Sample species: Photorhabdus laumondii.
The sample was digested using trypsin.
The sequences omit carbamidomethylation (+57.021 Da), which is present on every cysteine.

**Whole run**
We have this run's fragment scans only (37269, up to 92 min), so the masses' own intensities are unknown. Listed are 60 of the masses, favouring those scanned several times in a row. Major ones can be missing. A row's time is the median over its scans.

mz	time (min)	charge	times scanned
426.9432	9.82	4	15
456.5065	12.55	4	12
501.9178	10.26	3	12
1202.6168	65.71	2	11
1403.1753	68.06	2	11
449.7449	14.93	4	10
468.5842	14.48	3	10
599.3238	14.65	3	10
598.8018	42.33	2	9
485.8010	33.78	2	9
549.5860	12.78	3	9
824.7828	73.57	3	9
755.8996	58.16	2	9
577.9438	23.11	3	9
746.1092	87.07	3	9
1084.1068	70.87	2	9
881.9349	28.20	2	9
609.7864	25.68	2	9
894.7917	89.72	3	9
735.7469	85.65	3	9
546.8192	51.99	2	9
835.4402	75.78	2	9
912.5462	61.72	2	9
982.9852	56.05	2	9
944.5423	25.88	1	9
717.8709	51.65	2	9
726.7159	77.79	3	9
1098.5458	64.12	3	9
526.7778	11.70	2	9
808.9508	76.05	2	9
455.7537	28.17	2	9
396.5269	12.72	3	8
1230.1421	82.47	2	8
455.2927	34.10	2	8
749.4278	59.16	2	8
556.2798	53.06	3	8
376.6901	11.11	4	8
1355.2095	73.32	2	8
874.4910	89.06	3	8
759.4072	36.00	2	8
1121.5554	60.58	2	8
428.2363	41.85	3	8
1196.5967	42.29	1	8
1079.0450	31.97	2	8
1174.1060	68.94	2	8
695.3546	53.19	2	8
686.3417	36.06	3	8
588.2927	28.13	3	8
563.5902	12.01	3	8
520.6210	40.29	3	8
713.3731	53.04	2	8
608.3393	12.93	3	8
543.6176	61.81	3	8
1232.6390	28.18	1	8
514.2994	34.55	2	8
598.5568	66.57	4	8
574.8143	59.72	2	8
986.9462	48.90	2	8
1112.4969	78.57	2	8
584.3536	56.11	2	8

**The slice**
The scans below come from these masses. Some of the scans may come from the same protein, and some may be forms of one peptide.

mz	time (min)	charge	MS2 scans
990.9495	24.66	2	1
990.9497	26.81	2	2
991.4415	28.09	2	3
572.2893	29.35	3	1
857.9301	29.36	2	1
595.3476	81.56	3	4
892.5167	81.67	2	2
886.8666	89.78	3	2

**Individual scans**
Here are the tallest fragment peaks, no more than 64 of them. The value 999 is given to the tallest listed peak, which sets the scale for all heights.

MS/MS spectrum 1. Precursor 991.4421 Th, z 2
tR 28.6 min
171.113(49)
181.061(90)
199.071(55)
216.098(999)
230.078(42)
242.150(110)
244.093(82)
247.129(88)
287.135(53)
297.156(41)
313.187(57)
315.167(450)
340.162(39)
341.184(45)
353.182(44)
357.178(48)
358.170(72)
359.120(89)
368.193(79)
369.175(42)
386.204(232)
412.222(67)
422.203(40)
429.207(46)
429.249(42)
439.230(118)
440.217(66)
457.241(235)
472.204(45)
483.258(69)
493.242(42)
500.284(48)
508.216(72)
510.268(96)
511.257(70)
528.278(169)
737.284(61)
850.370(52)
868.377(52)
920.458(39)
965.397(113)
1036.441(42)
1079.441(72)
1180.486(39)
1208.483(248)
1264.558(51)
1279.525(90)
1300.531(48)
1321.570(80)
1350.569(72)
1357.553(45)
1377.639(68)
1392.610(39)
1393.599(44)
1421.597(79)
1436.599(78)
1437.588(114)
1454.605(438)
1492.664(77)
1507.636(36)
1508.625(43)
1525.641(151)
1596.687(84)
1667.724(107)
Proposed sequence: SQVAAAPGHTNN[+0.9840]DLDNELD
How sure: uncertain
Also possible: SQVAAAPGHTN[+0.9840]NDLDNELD (uncertain)
The peaks do not settle the modification site.
Protein: Mannose/fructose/sorbose family PTS transporter subunit IIC (GPY51_23290, A0A6L9JXU7)
Interpreted peaks (best match):
216.10,b(2)
315.17,b(3)
1454.61,y(13)
457.24,b(5)
386.20,b(4)
528.28,b(6)
1525.64,y(14)
439.23,b(5)-H2O
1437.59,y(13)-NH3
242.15,internal-VAA
1667.72,y(16)
510.27,b(6)-H2O
359.12,internal-DNE
247.13,y(2)
1596.69,y(15)
244.09,internal-NE
368.19,b(4)-H2O
1436.60,y(13)-H2O
1492.66,b(15)
511.26,b(6)-NH3
1377.64,b(14)
440.22,b(5)-NH3
313.19,internal-VAAA
199.07,b(2)-NH3
868.38,b(17)(2+)
1264.56,b(13)
171.11,internal-VA
500.28,a(6)
1300.53,y(11)
357.18,internal-NEL
1357.55,y(12)
472.20,y(4)-H2O
1508.63,y(14)-NH3
230.08,internal-NN[+0.9840]
369.18,b(4)-NH3
429.25,a(5)
297.16,b(3)-H2O
920.46,b(10)
1507.64,y(14)-H2O

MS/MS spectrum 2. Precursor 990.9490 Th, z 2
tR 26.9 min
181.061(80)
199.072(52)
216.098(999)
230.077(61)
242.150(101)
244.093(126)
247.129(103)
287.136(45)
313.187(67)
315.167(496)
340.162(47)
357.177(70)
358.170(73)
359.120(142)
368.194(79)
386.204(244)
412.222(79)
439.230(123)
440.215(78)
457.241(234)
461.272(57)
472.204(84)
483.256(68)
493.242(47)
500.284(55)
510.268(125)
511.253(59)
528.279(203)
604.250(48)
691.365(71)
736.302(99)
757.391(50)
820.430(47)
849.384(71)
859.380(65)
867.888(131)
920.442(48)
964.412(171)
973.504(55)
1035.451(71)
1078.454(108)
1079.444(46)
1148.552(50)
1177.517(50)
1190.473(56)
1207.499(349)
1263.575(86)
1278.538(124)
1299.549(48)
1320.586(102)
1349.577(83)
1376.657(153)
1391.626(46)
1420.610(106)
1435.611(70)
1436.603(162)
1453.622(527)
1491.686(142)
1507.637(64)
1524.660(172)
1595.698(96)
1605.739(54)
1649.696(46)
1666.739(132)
Proposed sequence: SQVAAAPGHTNNDLDNELD
How sure: secure
Protein: Mannose/fructose/sorbose family PTS transporter subunit IIC (GPY51_23290, A0A6L9JXU7)
Interpreted peaks:
216.10,b(2)
1453.62,y(13)
315.17,b(3)
386.20,b(4)
457.24,b(5)
528.28,b(6)
1524.66,y(14)
1436.60,y(13)-NH3
1376.66,b(14)
359.12,internal-DNE
1491.69,b(15)
1666.74,y(16)
867.89,b(17)(2+)
244.09,internal-NE
510.27,b(6)-H2O
439.23,b(5)-H2O
247.13,y(2)
242.15,internal-VAA
1595.70,y(15)
1263.58,b(13)
472.20,y(4)-H2O
368.19,b(4)-H2O
440.22,b(5)-NH3
1435.61,y(13)-H2O
357.18,internal-NEL
313.19,internal-VAAA
859.38,b(17)-NH3(2+)
1507.64,y(14)-NH3
230.08,internal-ND
511.25,b(6)-NH3
500.28,a(6)
1605.74,b(16)
199.07,b(2)-NH3
1148.55,b(12)
1299.55,y(11)
1649.70,y(16)-NH3

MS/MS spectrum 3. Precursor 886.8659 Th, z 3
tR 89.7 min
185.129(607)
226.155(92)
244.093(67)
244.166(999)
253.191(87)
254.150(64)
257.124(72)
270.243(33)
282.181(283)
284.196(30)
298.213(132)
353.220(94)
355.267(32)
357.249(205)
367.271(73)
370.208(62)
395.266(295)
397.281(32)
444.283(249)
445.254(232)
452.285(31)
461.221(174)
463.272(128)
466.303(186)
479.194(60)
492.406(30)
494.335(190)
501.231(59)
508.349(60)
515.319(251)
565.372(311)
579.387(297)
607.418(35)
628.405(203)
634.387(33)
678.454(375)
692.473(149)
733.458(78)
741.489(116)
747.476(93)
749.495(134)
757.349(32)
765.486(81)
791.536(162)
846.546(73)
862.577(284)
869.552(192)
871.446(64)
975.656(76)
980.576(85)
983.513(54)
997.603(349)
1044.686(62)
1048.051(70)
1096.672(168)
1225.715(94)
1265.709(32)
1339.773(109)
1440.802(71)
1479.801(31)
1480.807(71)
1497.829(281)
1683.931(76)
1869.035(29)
Proposed sequence: IAIPALIVALSVGTNEVQQLLASIPK
How sure: secure
Protein: Mannose/fructose/sorbose family PTS transporter subunit IIC (GPY51_23290, A0A6L9JXU7)
Interpreted peaks:
244.17,y(2)
185.13,b(2)
997.60,y(9)
565.37,internal-PALIVA
579.39,b(6)
395.27,b(4)
862.58,b(9)
282.18,internal-AIP
1497.83,y(14)
515.32,y(5)
444.28,y(4)
357.25,y(3)
628.41,y(6)
869.55,y(8)
494.34,internal-PALIV
466.30,b(5)
1096.67,y(10)
791.54,b(8)
692.47,b(7)
298.21,b(3)
741.49,y(7)
1339.77,y(12)
1225.72,y(11)
353.22,internal-AIPA
226.16,y(2)-H2O
980.58,y(9)-NH3
1683.93,y(16)
975.66,b(10)
367.27,a(4)
257.12,internal-QQ
1480.81,y(14)-NH3
1440.80,y(13)
244.09,internal-NE
370.21,internal-QQL
1044.69,b(11)-H2O
397.28,internal-ALIV
284.20,internal-IVA

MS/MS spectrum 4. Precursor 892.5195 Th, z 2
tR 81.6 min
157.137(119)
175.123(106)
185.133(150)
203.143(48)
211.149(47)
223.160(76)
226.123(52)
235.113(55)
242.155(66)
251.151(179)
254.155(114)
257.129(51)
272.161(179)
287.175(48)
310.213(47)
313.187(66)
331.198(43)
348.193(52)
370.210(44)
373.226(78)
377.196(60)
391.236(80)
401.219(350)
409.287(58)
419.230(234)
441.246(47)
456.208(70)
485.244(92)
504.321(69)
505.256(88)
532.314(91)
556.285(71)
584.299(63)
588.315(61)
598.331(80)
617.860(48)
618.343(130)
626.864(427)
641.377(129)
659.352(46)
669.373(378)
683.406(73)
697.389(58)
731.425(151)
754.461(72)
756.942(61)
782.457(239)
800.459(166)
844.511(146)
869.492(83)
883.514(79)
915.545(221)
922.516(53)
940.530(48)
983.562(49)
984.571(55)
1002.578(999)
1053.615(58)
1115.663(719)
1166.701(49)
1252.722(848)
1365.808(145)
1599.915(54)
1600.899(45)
Proposed sequence: AISFIHLSALLLQAMR
How sure: secure
Protein: Mannose/fructose/sorbose family PTS transporter subunit IIC (GPY51_23290, A0A6L9JXU7)
Interpreted peaks:
1002.58,y(9)
1252.72,y(11)
1115.66,y(10)
626.86,y(11)(2+)
669.37,b(6)
401.22,b(4)-H2O
782.46,b(7)
419.23,b(4)
915.55,y(8)
251.15,internal-IH
272.16,b(3)
800.46,y(14)(2+)
731.43,y(6)
185.13,internal-AL
844.51,y(7)
1365.81,y(12)
618.34,y(5)
641.38,a(6)
157.14,internal-AL-CO
485.24,internal-SFIH
532.31,b(5)
505.26,y(4)
869.49,b(8)
391.24,a(4)
883.51,precursor-H2O(2+)
223.16,internal-IH-CO
683.41,y(12)(2+)
754.46,a(7)
504.32,a(5)
313.19,internal-LQA
242.16,internal-LQ
756.94,y(13)(2+)
377.20,y(3)
1053.62,b(10)
235.11,internal-SF
984.57,y(9)-H2O
1599.92,y(14)
922.52,b(9)-H2O
348.19,internal-ISF
1166.70,b(11)
940.53,b(9)
617.86,y(11)-H2O(2+)
1600.90,y(14) isotope

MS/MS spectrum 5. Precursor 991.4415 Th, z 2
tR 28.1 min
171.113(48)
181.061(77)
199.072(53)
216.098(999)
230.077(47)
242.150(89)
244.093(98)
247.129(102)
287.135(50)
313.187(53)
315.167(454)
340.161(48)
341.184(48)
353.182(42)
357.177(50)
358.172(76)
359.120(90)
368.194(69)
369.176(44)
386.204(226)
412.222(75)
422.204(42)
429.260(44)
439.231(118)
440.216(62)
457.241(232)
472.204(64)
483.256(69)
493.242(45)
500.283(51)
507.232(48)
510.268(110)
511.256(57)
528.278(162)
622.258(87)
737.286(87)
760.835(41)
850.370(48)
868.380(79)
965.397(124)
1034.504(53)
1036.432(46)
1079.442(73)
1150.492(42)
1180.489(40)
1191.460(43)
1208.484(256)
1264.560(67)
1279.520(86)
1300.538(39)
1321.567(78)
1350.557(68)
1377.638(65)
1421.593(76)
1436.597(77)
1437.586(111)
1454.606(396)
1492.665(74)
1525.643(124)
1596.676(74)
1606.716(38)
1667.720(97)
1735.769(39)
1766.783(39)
Relative to scan 2, the neutral mass is about 0.99 Da heavier. The peaks in common include that scan's b(2), b(3), b(4), b(5), b(6) and y(2). Moved by the same mass, divided by the ion's charge: scan 2's b(13) to 1264.56, b(14) to 1377.64, b(15) to 1492.67, b(16) to 1606.72, b(17)(2+) to 868.38.
Proposed sequence: SQVAAAPGHTNN[+0.9840]DLDNELD
How sure: probable
Also possible: SQVAAAPGHTN[+0.9840]NDLDNELD (outside chance)
The peaks do not settle the modification site.
Protein: Mannose/fructose/sorbose family PTS transporter subunit IIC (GPY51_23290, A0A6L9JXU7)
Interpreted peaks (best match):
216.10,b(2)
315.17,b(3)
1454.61,y(13)
457.24,b(5)
386.20,b(4)
528.28,b(6)
1525.64,y(14)
439.23,b(5)-H2O
1437.59,y(13)-NH3
510.27,b(6)-H2O
247.13,y(2)
244.09,internal-NE
1667.72,y(16)
359.12,internal-DNE
242.15,internal-VAA
622.26,internal-PGHTNN[+0.9840]
868.38,b(17)(2+)
1436.60,y(13)-H2O
1596.68,y(15)
1492.67,b(15)
368.19,b(4)-H2O
1264.56,b(13)
1377.64,b(14)
472.20,y(4)-H2O
440.22,b(5)-NH3
511.26,b(6)-NH3
1034.50,b(11)
313.19,internal-VAAA
199.07,b(2)-NH3
500.28,a(6)
357.18,internal-NEL
171.11,internal-VA
507.23,internal-PGHTN
230.08,internal-NN[+0.9840]
369.18,b(4)-NH3
1735.77,b(17)
1300.54,y(11)
1766.78,y(17)
1606.72,b(16)

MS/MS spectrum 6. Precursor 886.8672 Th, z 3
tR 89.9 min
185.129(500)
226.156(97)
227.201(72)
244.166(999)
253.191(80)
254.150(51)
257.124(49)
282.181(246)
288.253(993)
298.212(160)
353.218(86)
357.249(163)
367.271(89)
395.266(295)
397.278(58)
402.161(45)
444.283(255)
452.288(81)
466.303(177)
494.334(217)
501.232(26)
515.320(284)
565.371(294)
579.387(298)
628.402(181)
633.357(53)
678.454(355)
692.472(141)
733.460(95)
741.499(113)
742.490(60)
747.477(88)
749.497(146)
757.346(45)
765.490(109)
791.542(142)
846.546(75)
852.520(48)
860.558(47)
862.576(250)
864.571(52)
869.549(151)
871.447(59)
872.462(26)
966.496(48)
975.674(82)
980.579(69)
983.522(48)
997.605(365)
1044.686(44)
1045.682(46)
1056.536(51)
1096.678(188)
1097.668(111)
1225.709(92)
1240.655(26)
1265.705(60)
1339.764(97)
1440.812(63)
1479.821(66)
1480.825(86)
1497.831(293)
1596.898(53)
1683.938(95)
Same precursor as scan 3 and at about the same time. The peaks in common include that scan's y(8), y(9), y(10), y(11), y(12), y(13), y(14) and y(16).
Proposed sequence: IAIPALIVALSVGTNEVQQLLASIPK
How sure: secure
Protein: Mannose/fructose/sorbose family PTS transporter subunit IIC (GPY51_23290, A0A6L9JXU7)
Interpreted peaks:
244.17,y(2)
185.13,b(2)
997.61,y(9)
579.39,b(6)
395.27,b(4)
565.37,internal-PALIVA
1497.83,y(14)
515.32,y(5)
444.28,y(4)
862.58,b(9)
282.18,internal-AIP
494.33,internal-PALIV
1096.68,y(10)
628.40,y(6)
466.30,b(5)
357.25,y(3)
298.21,b(3)
869.55,y(8)
791.54,b(8)
692.47,b(7)
741.50,y(7)
1097.67,y(10) isotope
1339.76,y(12)
226.16,y(2)-H2O
1683.94,y(16)
1225.71,y(11)
367.27,a(4)
353.22,internal-AIPA
1480.83,y(14)-H2O isotope
975.67,b(10)
980.58,y(9)-NH3
1479.82,y(14)-H2O
1440.81,y(13)
742.49,y(7) isotope
397.28,internal-ALIV
1596.90,y(15)
257.12,internal-QQ
852.52,y(8)-NH3
1045.68,b(11)-H2O isotope
402.16,internal-GTNE
1044.69,b(11)-H2O

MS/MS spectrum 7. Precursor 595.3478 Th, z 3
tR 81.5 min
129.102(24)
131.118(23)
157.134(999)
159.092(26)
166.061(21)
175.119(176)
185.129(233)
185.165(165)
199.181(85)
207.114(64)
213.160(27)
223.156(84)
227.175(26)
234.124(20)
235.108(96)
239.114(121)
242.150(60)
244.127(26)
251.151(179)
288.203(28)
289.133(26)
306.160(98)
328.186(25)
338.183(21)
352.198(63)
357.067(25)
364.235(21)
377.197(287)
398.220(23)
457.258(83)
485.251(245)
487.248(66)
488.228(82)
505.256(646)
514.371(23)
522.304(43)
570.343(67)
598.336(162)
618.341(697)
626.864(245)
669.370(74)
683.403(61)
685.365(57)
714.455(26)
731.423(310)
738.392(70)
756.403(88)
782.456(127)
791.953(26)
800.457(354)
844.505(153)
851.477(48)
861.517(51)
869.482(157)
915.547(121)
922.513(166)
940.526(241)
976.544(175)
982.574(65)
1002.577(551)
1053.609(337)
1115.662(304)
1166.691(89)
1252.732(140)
The same neutral mass as scan 4, at another charge and at about the same time. Recurring here: scan 4's y(6), y(7), y(8), y(9), y(10), y(11)(2+), y(12)(2+) and y(14)(2+).
Proposed sequence: AISFIHLSALLLQAMR
How sure: secure
Protein: Mannose/fructose/sorbose family PTS transporter subunit IIC (GPY51_23290, A0A6L9JXU7)
Interpreted peaks:
157.13,a(2)
618.34,y(5)
505.26,y(4)
1002.58,y(9)
800.46,y(14)(2+)
1053.61,b(10)
731.42,y(6)
1115.66,y(10)
377.20,y(3)
485.25,internal-SFIH
626.86,y(11)(2+)
940.53,b(9)
185.13,b(2)
251.15,internal-IH
175.12,y(1)
922.51,b(9)-H2O
869.48,b(8)
844.51,y(7)
782.46,b(7)
915.55,y(8)
306.16,y(2)
235.11,internal-SF
1166.69,b(11)
199.18,internal-LL-CO
223.16,internal-IH-CO
488.23,y(4)-NH3
669.37,b(6)
487.25,y(4)-H2O
207.11,internal-SF-CO
683.40,y(12)(2+)
242.15,internal-LQ
851.48,b(8)-H2O
289.13,y(2)-NH3
227.18,internal-LL
398.22,internal-FIH
364.24,internal-IHL
338.18,internal-HLS

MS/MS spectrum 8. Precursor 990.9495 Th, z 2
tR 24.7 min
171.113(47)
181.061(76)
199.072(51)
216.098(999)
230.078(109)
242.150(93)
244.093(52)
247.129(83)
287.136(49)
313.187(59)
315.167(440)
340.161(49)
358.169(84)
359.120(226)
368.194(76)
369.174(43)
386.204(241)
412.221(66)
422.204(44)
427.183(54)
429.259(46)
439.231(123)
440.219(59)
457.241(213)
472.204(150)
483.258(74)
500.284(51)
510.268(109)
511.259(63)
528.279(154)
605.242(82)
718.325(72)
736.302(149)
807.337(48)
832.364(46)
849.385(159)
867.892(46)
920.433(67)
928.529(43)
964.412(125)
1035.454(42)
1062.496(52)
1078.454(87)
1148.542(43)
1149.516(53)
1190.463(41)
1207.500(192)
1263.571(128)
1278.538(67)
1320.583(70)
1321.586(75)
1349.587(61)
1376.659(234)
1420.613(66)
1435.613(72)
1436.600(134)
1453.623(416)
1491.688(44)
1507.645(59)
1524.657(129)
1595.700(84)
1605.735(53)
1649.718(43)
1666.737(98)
The same precursor as scan 2, but 2 min earlier. Recurring here: that scan's b(15), b(16), b(17)(2+), y(2), y(13), y(14), y(15) and y(16).
Proposed sequence: SQVAAAPGHTNNDLDNELD
How sure: secure
Protein: Mannose/fructose/sorbose family PTS transporter subunit IIC (GPY51_23290, A0A6L9JXU7)
Interpreted peaks:
216.10,b(2)
315.17,b(3)
1453.62,y(13)
386.20,b(4)
1376.66,b(14)
359.12,internal-DNE
457.24,b(5)
528.28,b(6)
472.20,y(4)-H2O
1436.60,y(13)-NH3
1524.66,y(14)
1263.57,b(13)
439.23,b(5)-H2O
230.08,internal-ND
510.27,b(6)-H2O
1666.74,y(16)
242.15,internal-VAA
1595.70,y(15)
247.13,y(2)
605.24,y(5)
368.19,b(4)-H2O
1435.61,y(13)-H2O
718.33,y(6)
1507.65,y(14)-NH3
440.22,b(5)-NH3
313.19,internal-VAAA
1605.74,b(16)
244.09,internal-NE
199.07,b(2)-NH3
500.28,a(6)
171.11,internal-VA
867.89,b(17)(2+)
1491.69,b(15)
369.17,b(4)-NH3
1148.54,b(12)
1649.72,y(16)-NH3

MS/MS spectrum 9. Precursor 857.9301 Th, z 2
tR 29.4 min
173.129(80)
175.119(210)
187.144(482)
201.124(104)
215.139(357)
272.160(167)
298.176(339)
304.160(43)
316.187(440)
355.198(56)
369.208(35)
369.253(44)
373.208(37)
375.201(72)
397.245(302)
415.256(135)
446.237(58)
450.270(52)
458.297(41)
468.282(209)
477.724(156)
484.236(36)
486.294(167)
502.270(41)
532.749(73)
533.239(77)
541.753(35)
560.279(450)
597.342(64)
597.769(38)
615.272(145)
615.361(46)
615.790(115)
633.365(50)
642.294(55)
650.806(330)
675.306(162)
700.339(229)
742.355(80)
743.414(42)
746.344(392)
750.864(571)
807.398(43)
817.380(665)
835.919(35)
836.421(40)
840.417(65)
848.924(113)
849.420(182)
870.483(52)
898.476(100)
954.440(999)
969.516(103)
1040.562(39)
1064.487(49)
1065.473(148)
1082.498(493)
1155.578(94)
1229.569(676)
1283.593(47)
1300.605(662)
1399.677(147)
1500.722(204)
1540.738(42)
Proposed sequence: TITVAFQHAADNAAER
How sure: secure
Protein: Mannose/fructose/sorbose family PTS transporter subunit IIC (GPY51_23290, A0A6L9JXU7)
Interpreted peaks:
954.44,y(9)
1229.57,y(11)
817.38,y(8)
1300.61,y(12)
750.86,y(14)(2+)
1082.50,y(10)
187.14,a(2)
560.28,y(5)
316.19,b(3)
746.34,y(7)
215.14,b(2)
298.18,b(3)-H2O
650.81,y(12)(2+)
397.25,b(4)-H2O
700.34,y(13)(2+)
175.12,y(1)
468.28,b(5)-H2O
1500.72,y(14)
849.42,precursor-NH3(2+)
272.16,internal-TVA
486.29,b(5)
675.31,y(6)
477.72,y(9)(2+)
1065.47,y(10)-NH3
1399.68,y(13)
415.26,b(4)
848.92,precursor-H2O(2+)
201.12,internal-TV
969.52,b(9)
898.48,b(8)
1155.58,b(11)
742.36,y(14)-NH3(2+)
173.13,internal-TV-CO
533.24,y(10)-NH3(2+)
532.75,y(10)-H2O(2+)
375.20,y(3)
446.24,y(4)
642.29,y(12)-NH3(2+)
870.48,a(8)
633.37,b(6)
1064.49,y(10)-H2O
304.16,y(2)
807.40,y(15)(2+)
1540.74,b(15)
743.41,b(7)-H2O
458.30,a(5)
1040.56,b(10)
484.24,internal-AFQH
541.75,y(10)(2+)

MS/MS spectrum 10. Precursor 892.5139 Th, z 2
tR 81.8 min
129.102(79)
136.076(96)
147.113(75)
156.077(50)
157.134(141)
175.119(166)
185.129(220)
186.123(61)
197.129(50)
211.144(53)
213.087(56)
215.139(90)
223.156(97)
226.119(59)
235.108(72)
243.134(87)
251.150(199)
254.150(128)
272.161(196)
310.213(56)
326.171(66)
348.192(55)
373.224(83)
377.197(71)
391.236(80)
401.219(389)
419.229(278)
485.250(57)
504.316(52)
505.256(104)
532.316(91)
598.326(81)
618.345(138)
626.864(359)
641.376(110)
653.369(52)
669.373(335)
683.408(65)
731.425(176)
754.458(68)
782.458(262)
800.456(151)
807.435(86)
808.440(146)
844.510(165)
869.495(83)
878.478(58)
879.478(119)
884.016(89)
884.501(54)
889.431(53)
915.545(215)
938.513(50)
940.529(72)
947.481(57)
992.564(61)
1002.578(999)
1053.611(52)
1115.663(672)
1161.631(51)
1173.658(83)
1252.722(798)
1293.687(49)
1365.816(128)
Same neutral mass as scan 7, at another charge and at about the same time. Shared peaks include scan 7's y(6), y(7), y(8), y(9), y(10), y(11)(2+), y(12)(2+) and y(14)(2+).
Proposed sequence: AISFIHLSALLLQAMR
How sure: secure
Protein: Mannose/fructose/sorbose family PTS transporter subunit IIC (GPY51_23290, A0A6L9JXU7)
Interpreted peaks:
1002.58,y(9)
1252.72,y(11)
1115.66,y(10)
401.22,b(4)-H2O
626.86,y(11)(2+)
669.37,b(6)
419.23,b(4)
782.46,b(7)
185.13,b(2)
915.55,y(8)
251.15,internal-IH
272.16,b(3)
731.43,y(6)
175.12,y(1)
844.51,y(7)
800.46,y(14)(2+)
157.13,a(2)
618.35,y(5)
254.15,b(3)-H2O
1365.82,y(12)
641.38,a(6)
505.26,y(4)
223.16,internal-IH-CO
532.32,b(5)
869.50,b(8)
391.24,a(4)
940.53,b(9)
235.11,internal-SF
377.20,y(3)
754.46,a(7)
683.41,y(12)(2+)
485.25,internal-SFIH
348.19,internal-ISF
1053.61,b(10)
504.32,a(5)

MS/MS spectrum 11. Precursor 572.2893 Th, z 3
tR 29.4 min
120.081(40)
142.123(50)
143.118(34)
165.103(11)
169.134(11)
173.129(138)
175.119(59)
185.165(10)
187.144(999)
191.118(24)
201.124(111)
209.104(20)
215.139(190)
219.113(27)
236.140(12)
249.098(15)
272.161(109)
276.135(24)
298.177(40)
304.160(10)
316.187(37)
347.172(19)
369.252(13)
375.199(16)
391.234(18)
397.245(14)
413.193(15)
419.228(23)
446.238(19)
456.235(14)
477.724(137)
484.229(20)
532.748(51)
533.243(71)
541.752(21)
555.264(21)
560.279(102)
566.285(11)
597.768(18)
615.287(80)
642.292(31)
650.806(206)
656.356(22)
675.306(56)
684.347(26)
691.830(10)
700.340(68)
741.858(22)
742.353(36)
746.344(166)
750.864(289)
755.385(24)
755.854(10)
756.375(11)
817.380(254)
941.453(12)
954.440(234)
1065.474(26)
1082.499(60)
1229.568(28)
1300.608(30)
The same neutral mass as scan 9, at another charge and at about the same time. The peaks in common include scan 9's y(9)(2+), y(10), y(10)(2+), y(11), y(12), y(12)(2+), y(13)(2+) and y(14)(2+).
Proposed sequence: TITVAFQHAADNAAER
How sure: secure
Protein: Mannose/fructose/sorbose family PTS transporter subunit IIC (GPY51_23290, A0A6L9JXU7)
Interpreted peaks:
187.14,a(2)
750.86,y(14)(2+)
817.38,y(8)
954.44,y(9)
650.81,y(12)(2+)
215.14,b(2)
746.34,y(7)
173.13,internal-TV-CO
477.72,y(9)(2+)
201.12,internal-TV
272.16,internal-TVA
560.28,y(5)
615.29,y(11)(2+)
533.24,y(10)-NH3(2+)
700.34,y(13)(2+)
1082.50,y(10)
175.12,y(1)
675.31,y(6)
532.75,y(10)-H2O(2+)
120.08,Imm-F
298.18,b(3)-H2O
316.19,b(3)
742.35,y(14)-NH3(2+)
642.29,y(12)-NH3(2+)
1300.61,y(12)
1229.57,y(11)
219.11,internal-AF
1065.47,y(10)-NH3
191.12,internal-AF-CO
276.14,internal-FQ
419.23,internal-TVAF
741.86,y(14)-H2O(2+)
541.75,y(10)(2+)
484.23,internal-AFQH
209.10,internal-HA
347.17,internal-AFQ
446.24,y(4)
375.20,y(3)
413.19,internal-FQH
397.25,b(4)-H2O
566.29,precursor-H2O(3+)
304.16,y(2)
691.83,y(13)-NH3(2+)

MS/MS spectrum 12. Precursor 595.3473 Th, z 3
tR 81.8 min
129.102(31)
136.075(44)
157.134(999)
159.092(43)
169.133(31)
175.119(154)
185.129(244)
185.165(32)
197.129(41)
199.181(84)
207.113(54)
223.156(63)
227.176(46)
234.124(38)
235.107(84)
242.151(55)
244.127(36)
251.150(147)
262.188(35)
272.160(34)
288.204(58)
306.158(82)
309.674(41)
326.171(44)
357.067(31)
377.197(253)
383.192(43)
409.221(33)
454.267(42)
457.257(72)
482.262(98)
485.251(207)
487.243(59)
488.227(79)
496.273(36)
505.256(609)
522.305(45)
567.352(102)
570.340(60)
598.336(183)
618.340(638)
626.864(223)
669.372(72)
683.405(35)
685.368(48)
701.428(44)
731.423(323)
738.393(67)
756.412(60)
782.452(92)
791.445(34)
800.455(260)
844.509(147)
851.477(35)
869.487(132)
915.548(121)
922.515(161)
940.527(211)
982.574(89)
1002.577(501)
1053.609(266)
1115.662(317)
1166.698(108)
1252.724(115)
The same precursor as scan 7 and at about the same time. Shared peaks include that scan's y(6), y(7), y(8), y(9), y(10), y(11)(2+), y(12)(2+) and y(14)(2+).
Proposed sequence: AISFIHLSALLLQAMR
How sure: secure
Protein: Mannose/fructose/sorbose family PTS transporter subunit IIC (GPY51_23290, A0A6L9JXU7)
Interpreted peaks:
157.13,a(2)
618.34,y(5)
505.26,y(4)
1002.58,y(9)
731.42,y(6)
1115.66,y(10)
1053.61,b(10)
800.46,y(14)(2+)
377.20,y(3)
185.13,b(2)
626.86,y(11)(2+)
940.53,b(9)
485.25,internal-SFIH
922.52,b(9)-H2O
175.12,y(1)
251.15,internal-IH
844.51,y(7)
869.49,b(8)
915.55,y(8)
1252.72,y(11)
1166.70,b(11)
782.45,b(7)
235.11,internal-SF
199.18,internal-LL-CO
306.16,y(2)
488.23,y(4)-NH3
669.37,b(6)
223.16,internal-IH-CO
487.24,y(4)-H2O
242.15,internal-LQ
207.11,internal-SF-CO
227.18,internal-LL
309.67,y(5)(2+)
851.48,b(8)-H2O
683.41,y(12)(2+)
791.45,y(14)-H2O(2+)
272.16,b(3)
409.22,internal-HLSA

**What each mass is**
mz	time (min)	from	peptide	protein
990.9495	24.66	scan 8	SQVAAAPGHTNNDLDNELD	Mannose/fructose/sorbose family PTS transporter subunit IIC (A0A6L9JXU7)
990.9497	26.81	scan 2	SQVAAAPGHTNNDLDNELD	Mannose/fructose/sorbose family PTS transporter subunit IIC (A0A6L9JXU7)
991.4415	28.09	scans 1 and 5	SQVAAAPGHTNN[+0.9840]DLDNELD (site uncertain)	Mannose/fructose/sorbose family PTS transporter subunit IIC (A0A6L9JXU7)
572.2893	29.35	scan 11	TITVAFQHAADNAAER	Mannose/fructose/sorbose family PTS transporter subunit IIC (A0A6L9JXU7)
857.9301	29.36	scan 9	TITVAFQHAADNAAER	Mannose/fructose/sorbose family PTS transporter subunit IIC (A0A6L9JXU7)
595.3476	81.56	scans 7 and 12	AISFIHLSALLLQAMR	Mannose/fructose/sorbose family PTS transporter subunit IIC (A0A6L9JXU7)
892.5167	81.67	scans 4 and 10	AISFIHLSALLLQAMR	Mannose/fructose/sorbose family PTS transporter subunit IIC (A0A6L9JXU7)
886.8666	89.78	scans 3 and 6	IAIPALIVALSVGTNEVQQLLASIPK	Mannose/fructose/sorbose family PTS transporter subunit IIC (A0A6L9JXU7)

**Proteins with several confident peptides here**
- Scans 1, 2, 3, 4, 5, 6, 7, 8, 9, 10, 11 and 12: 4 peptides of Mannose/fructose/sorbose family PTS transporter subunit IIC (GPY51_23290, A0A6L9JXU7). These scans cover residues 115-130, 135-176 and 248-266 of its 266 residues.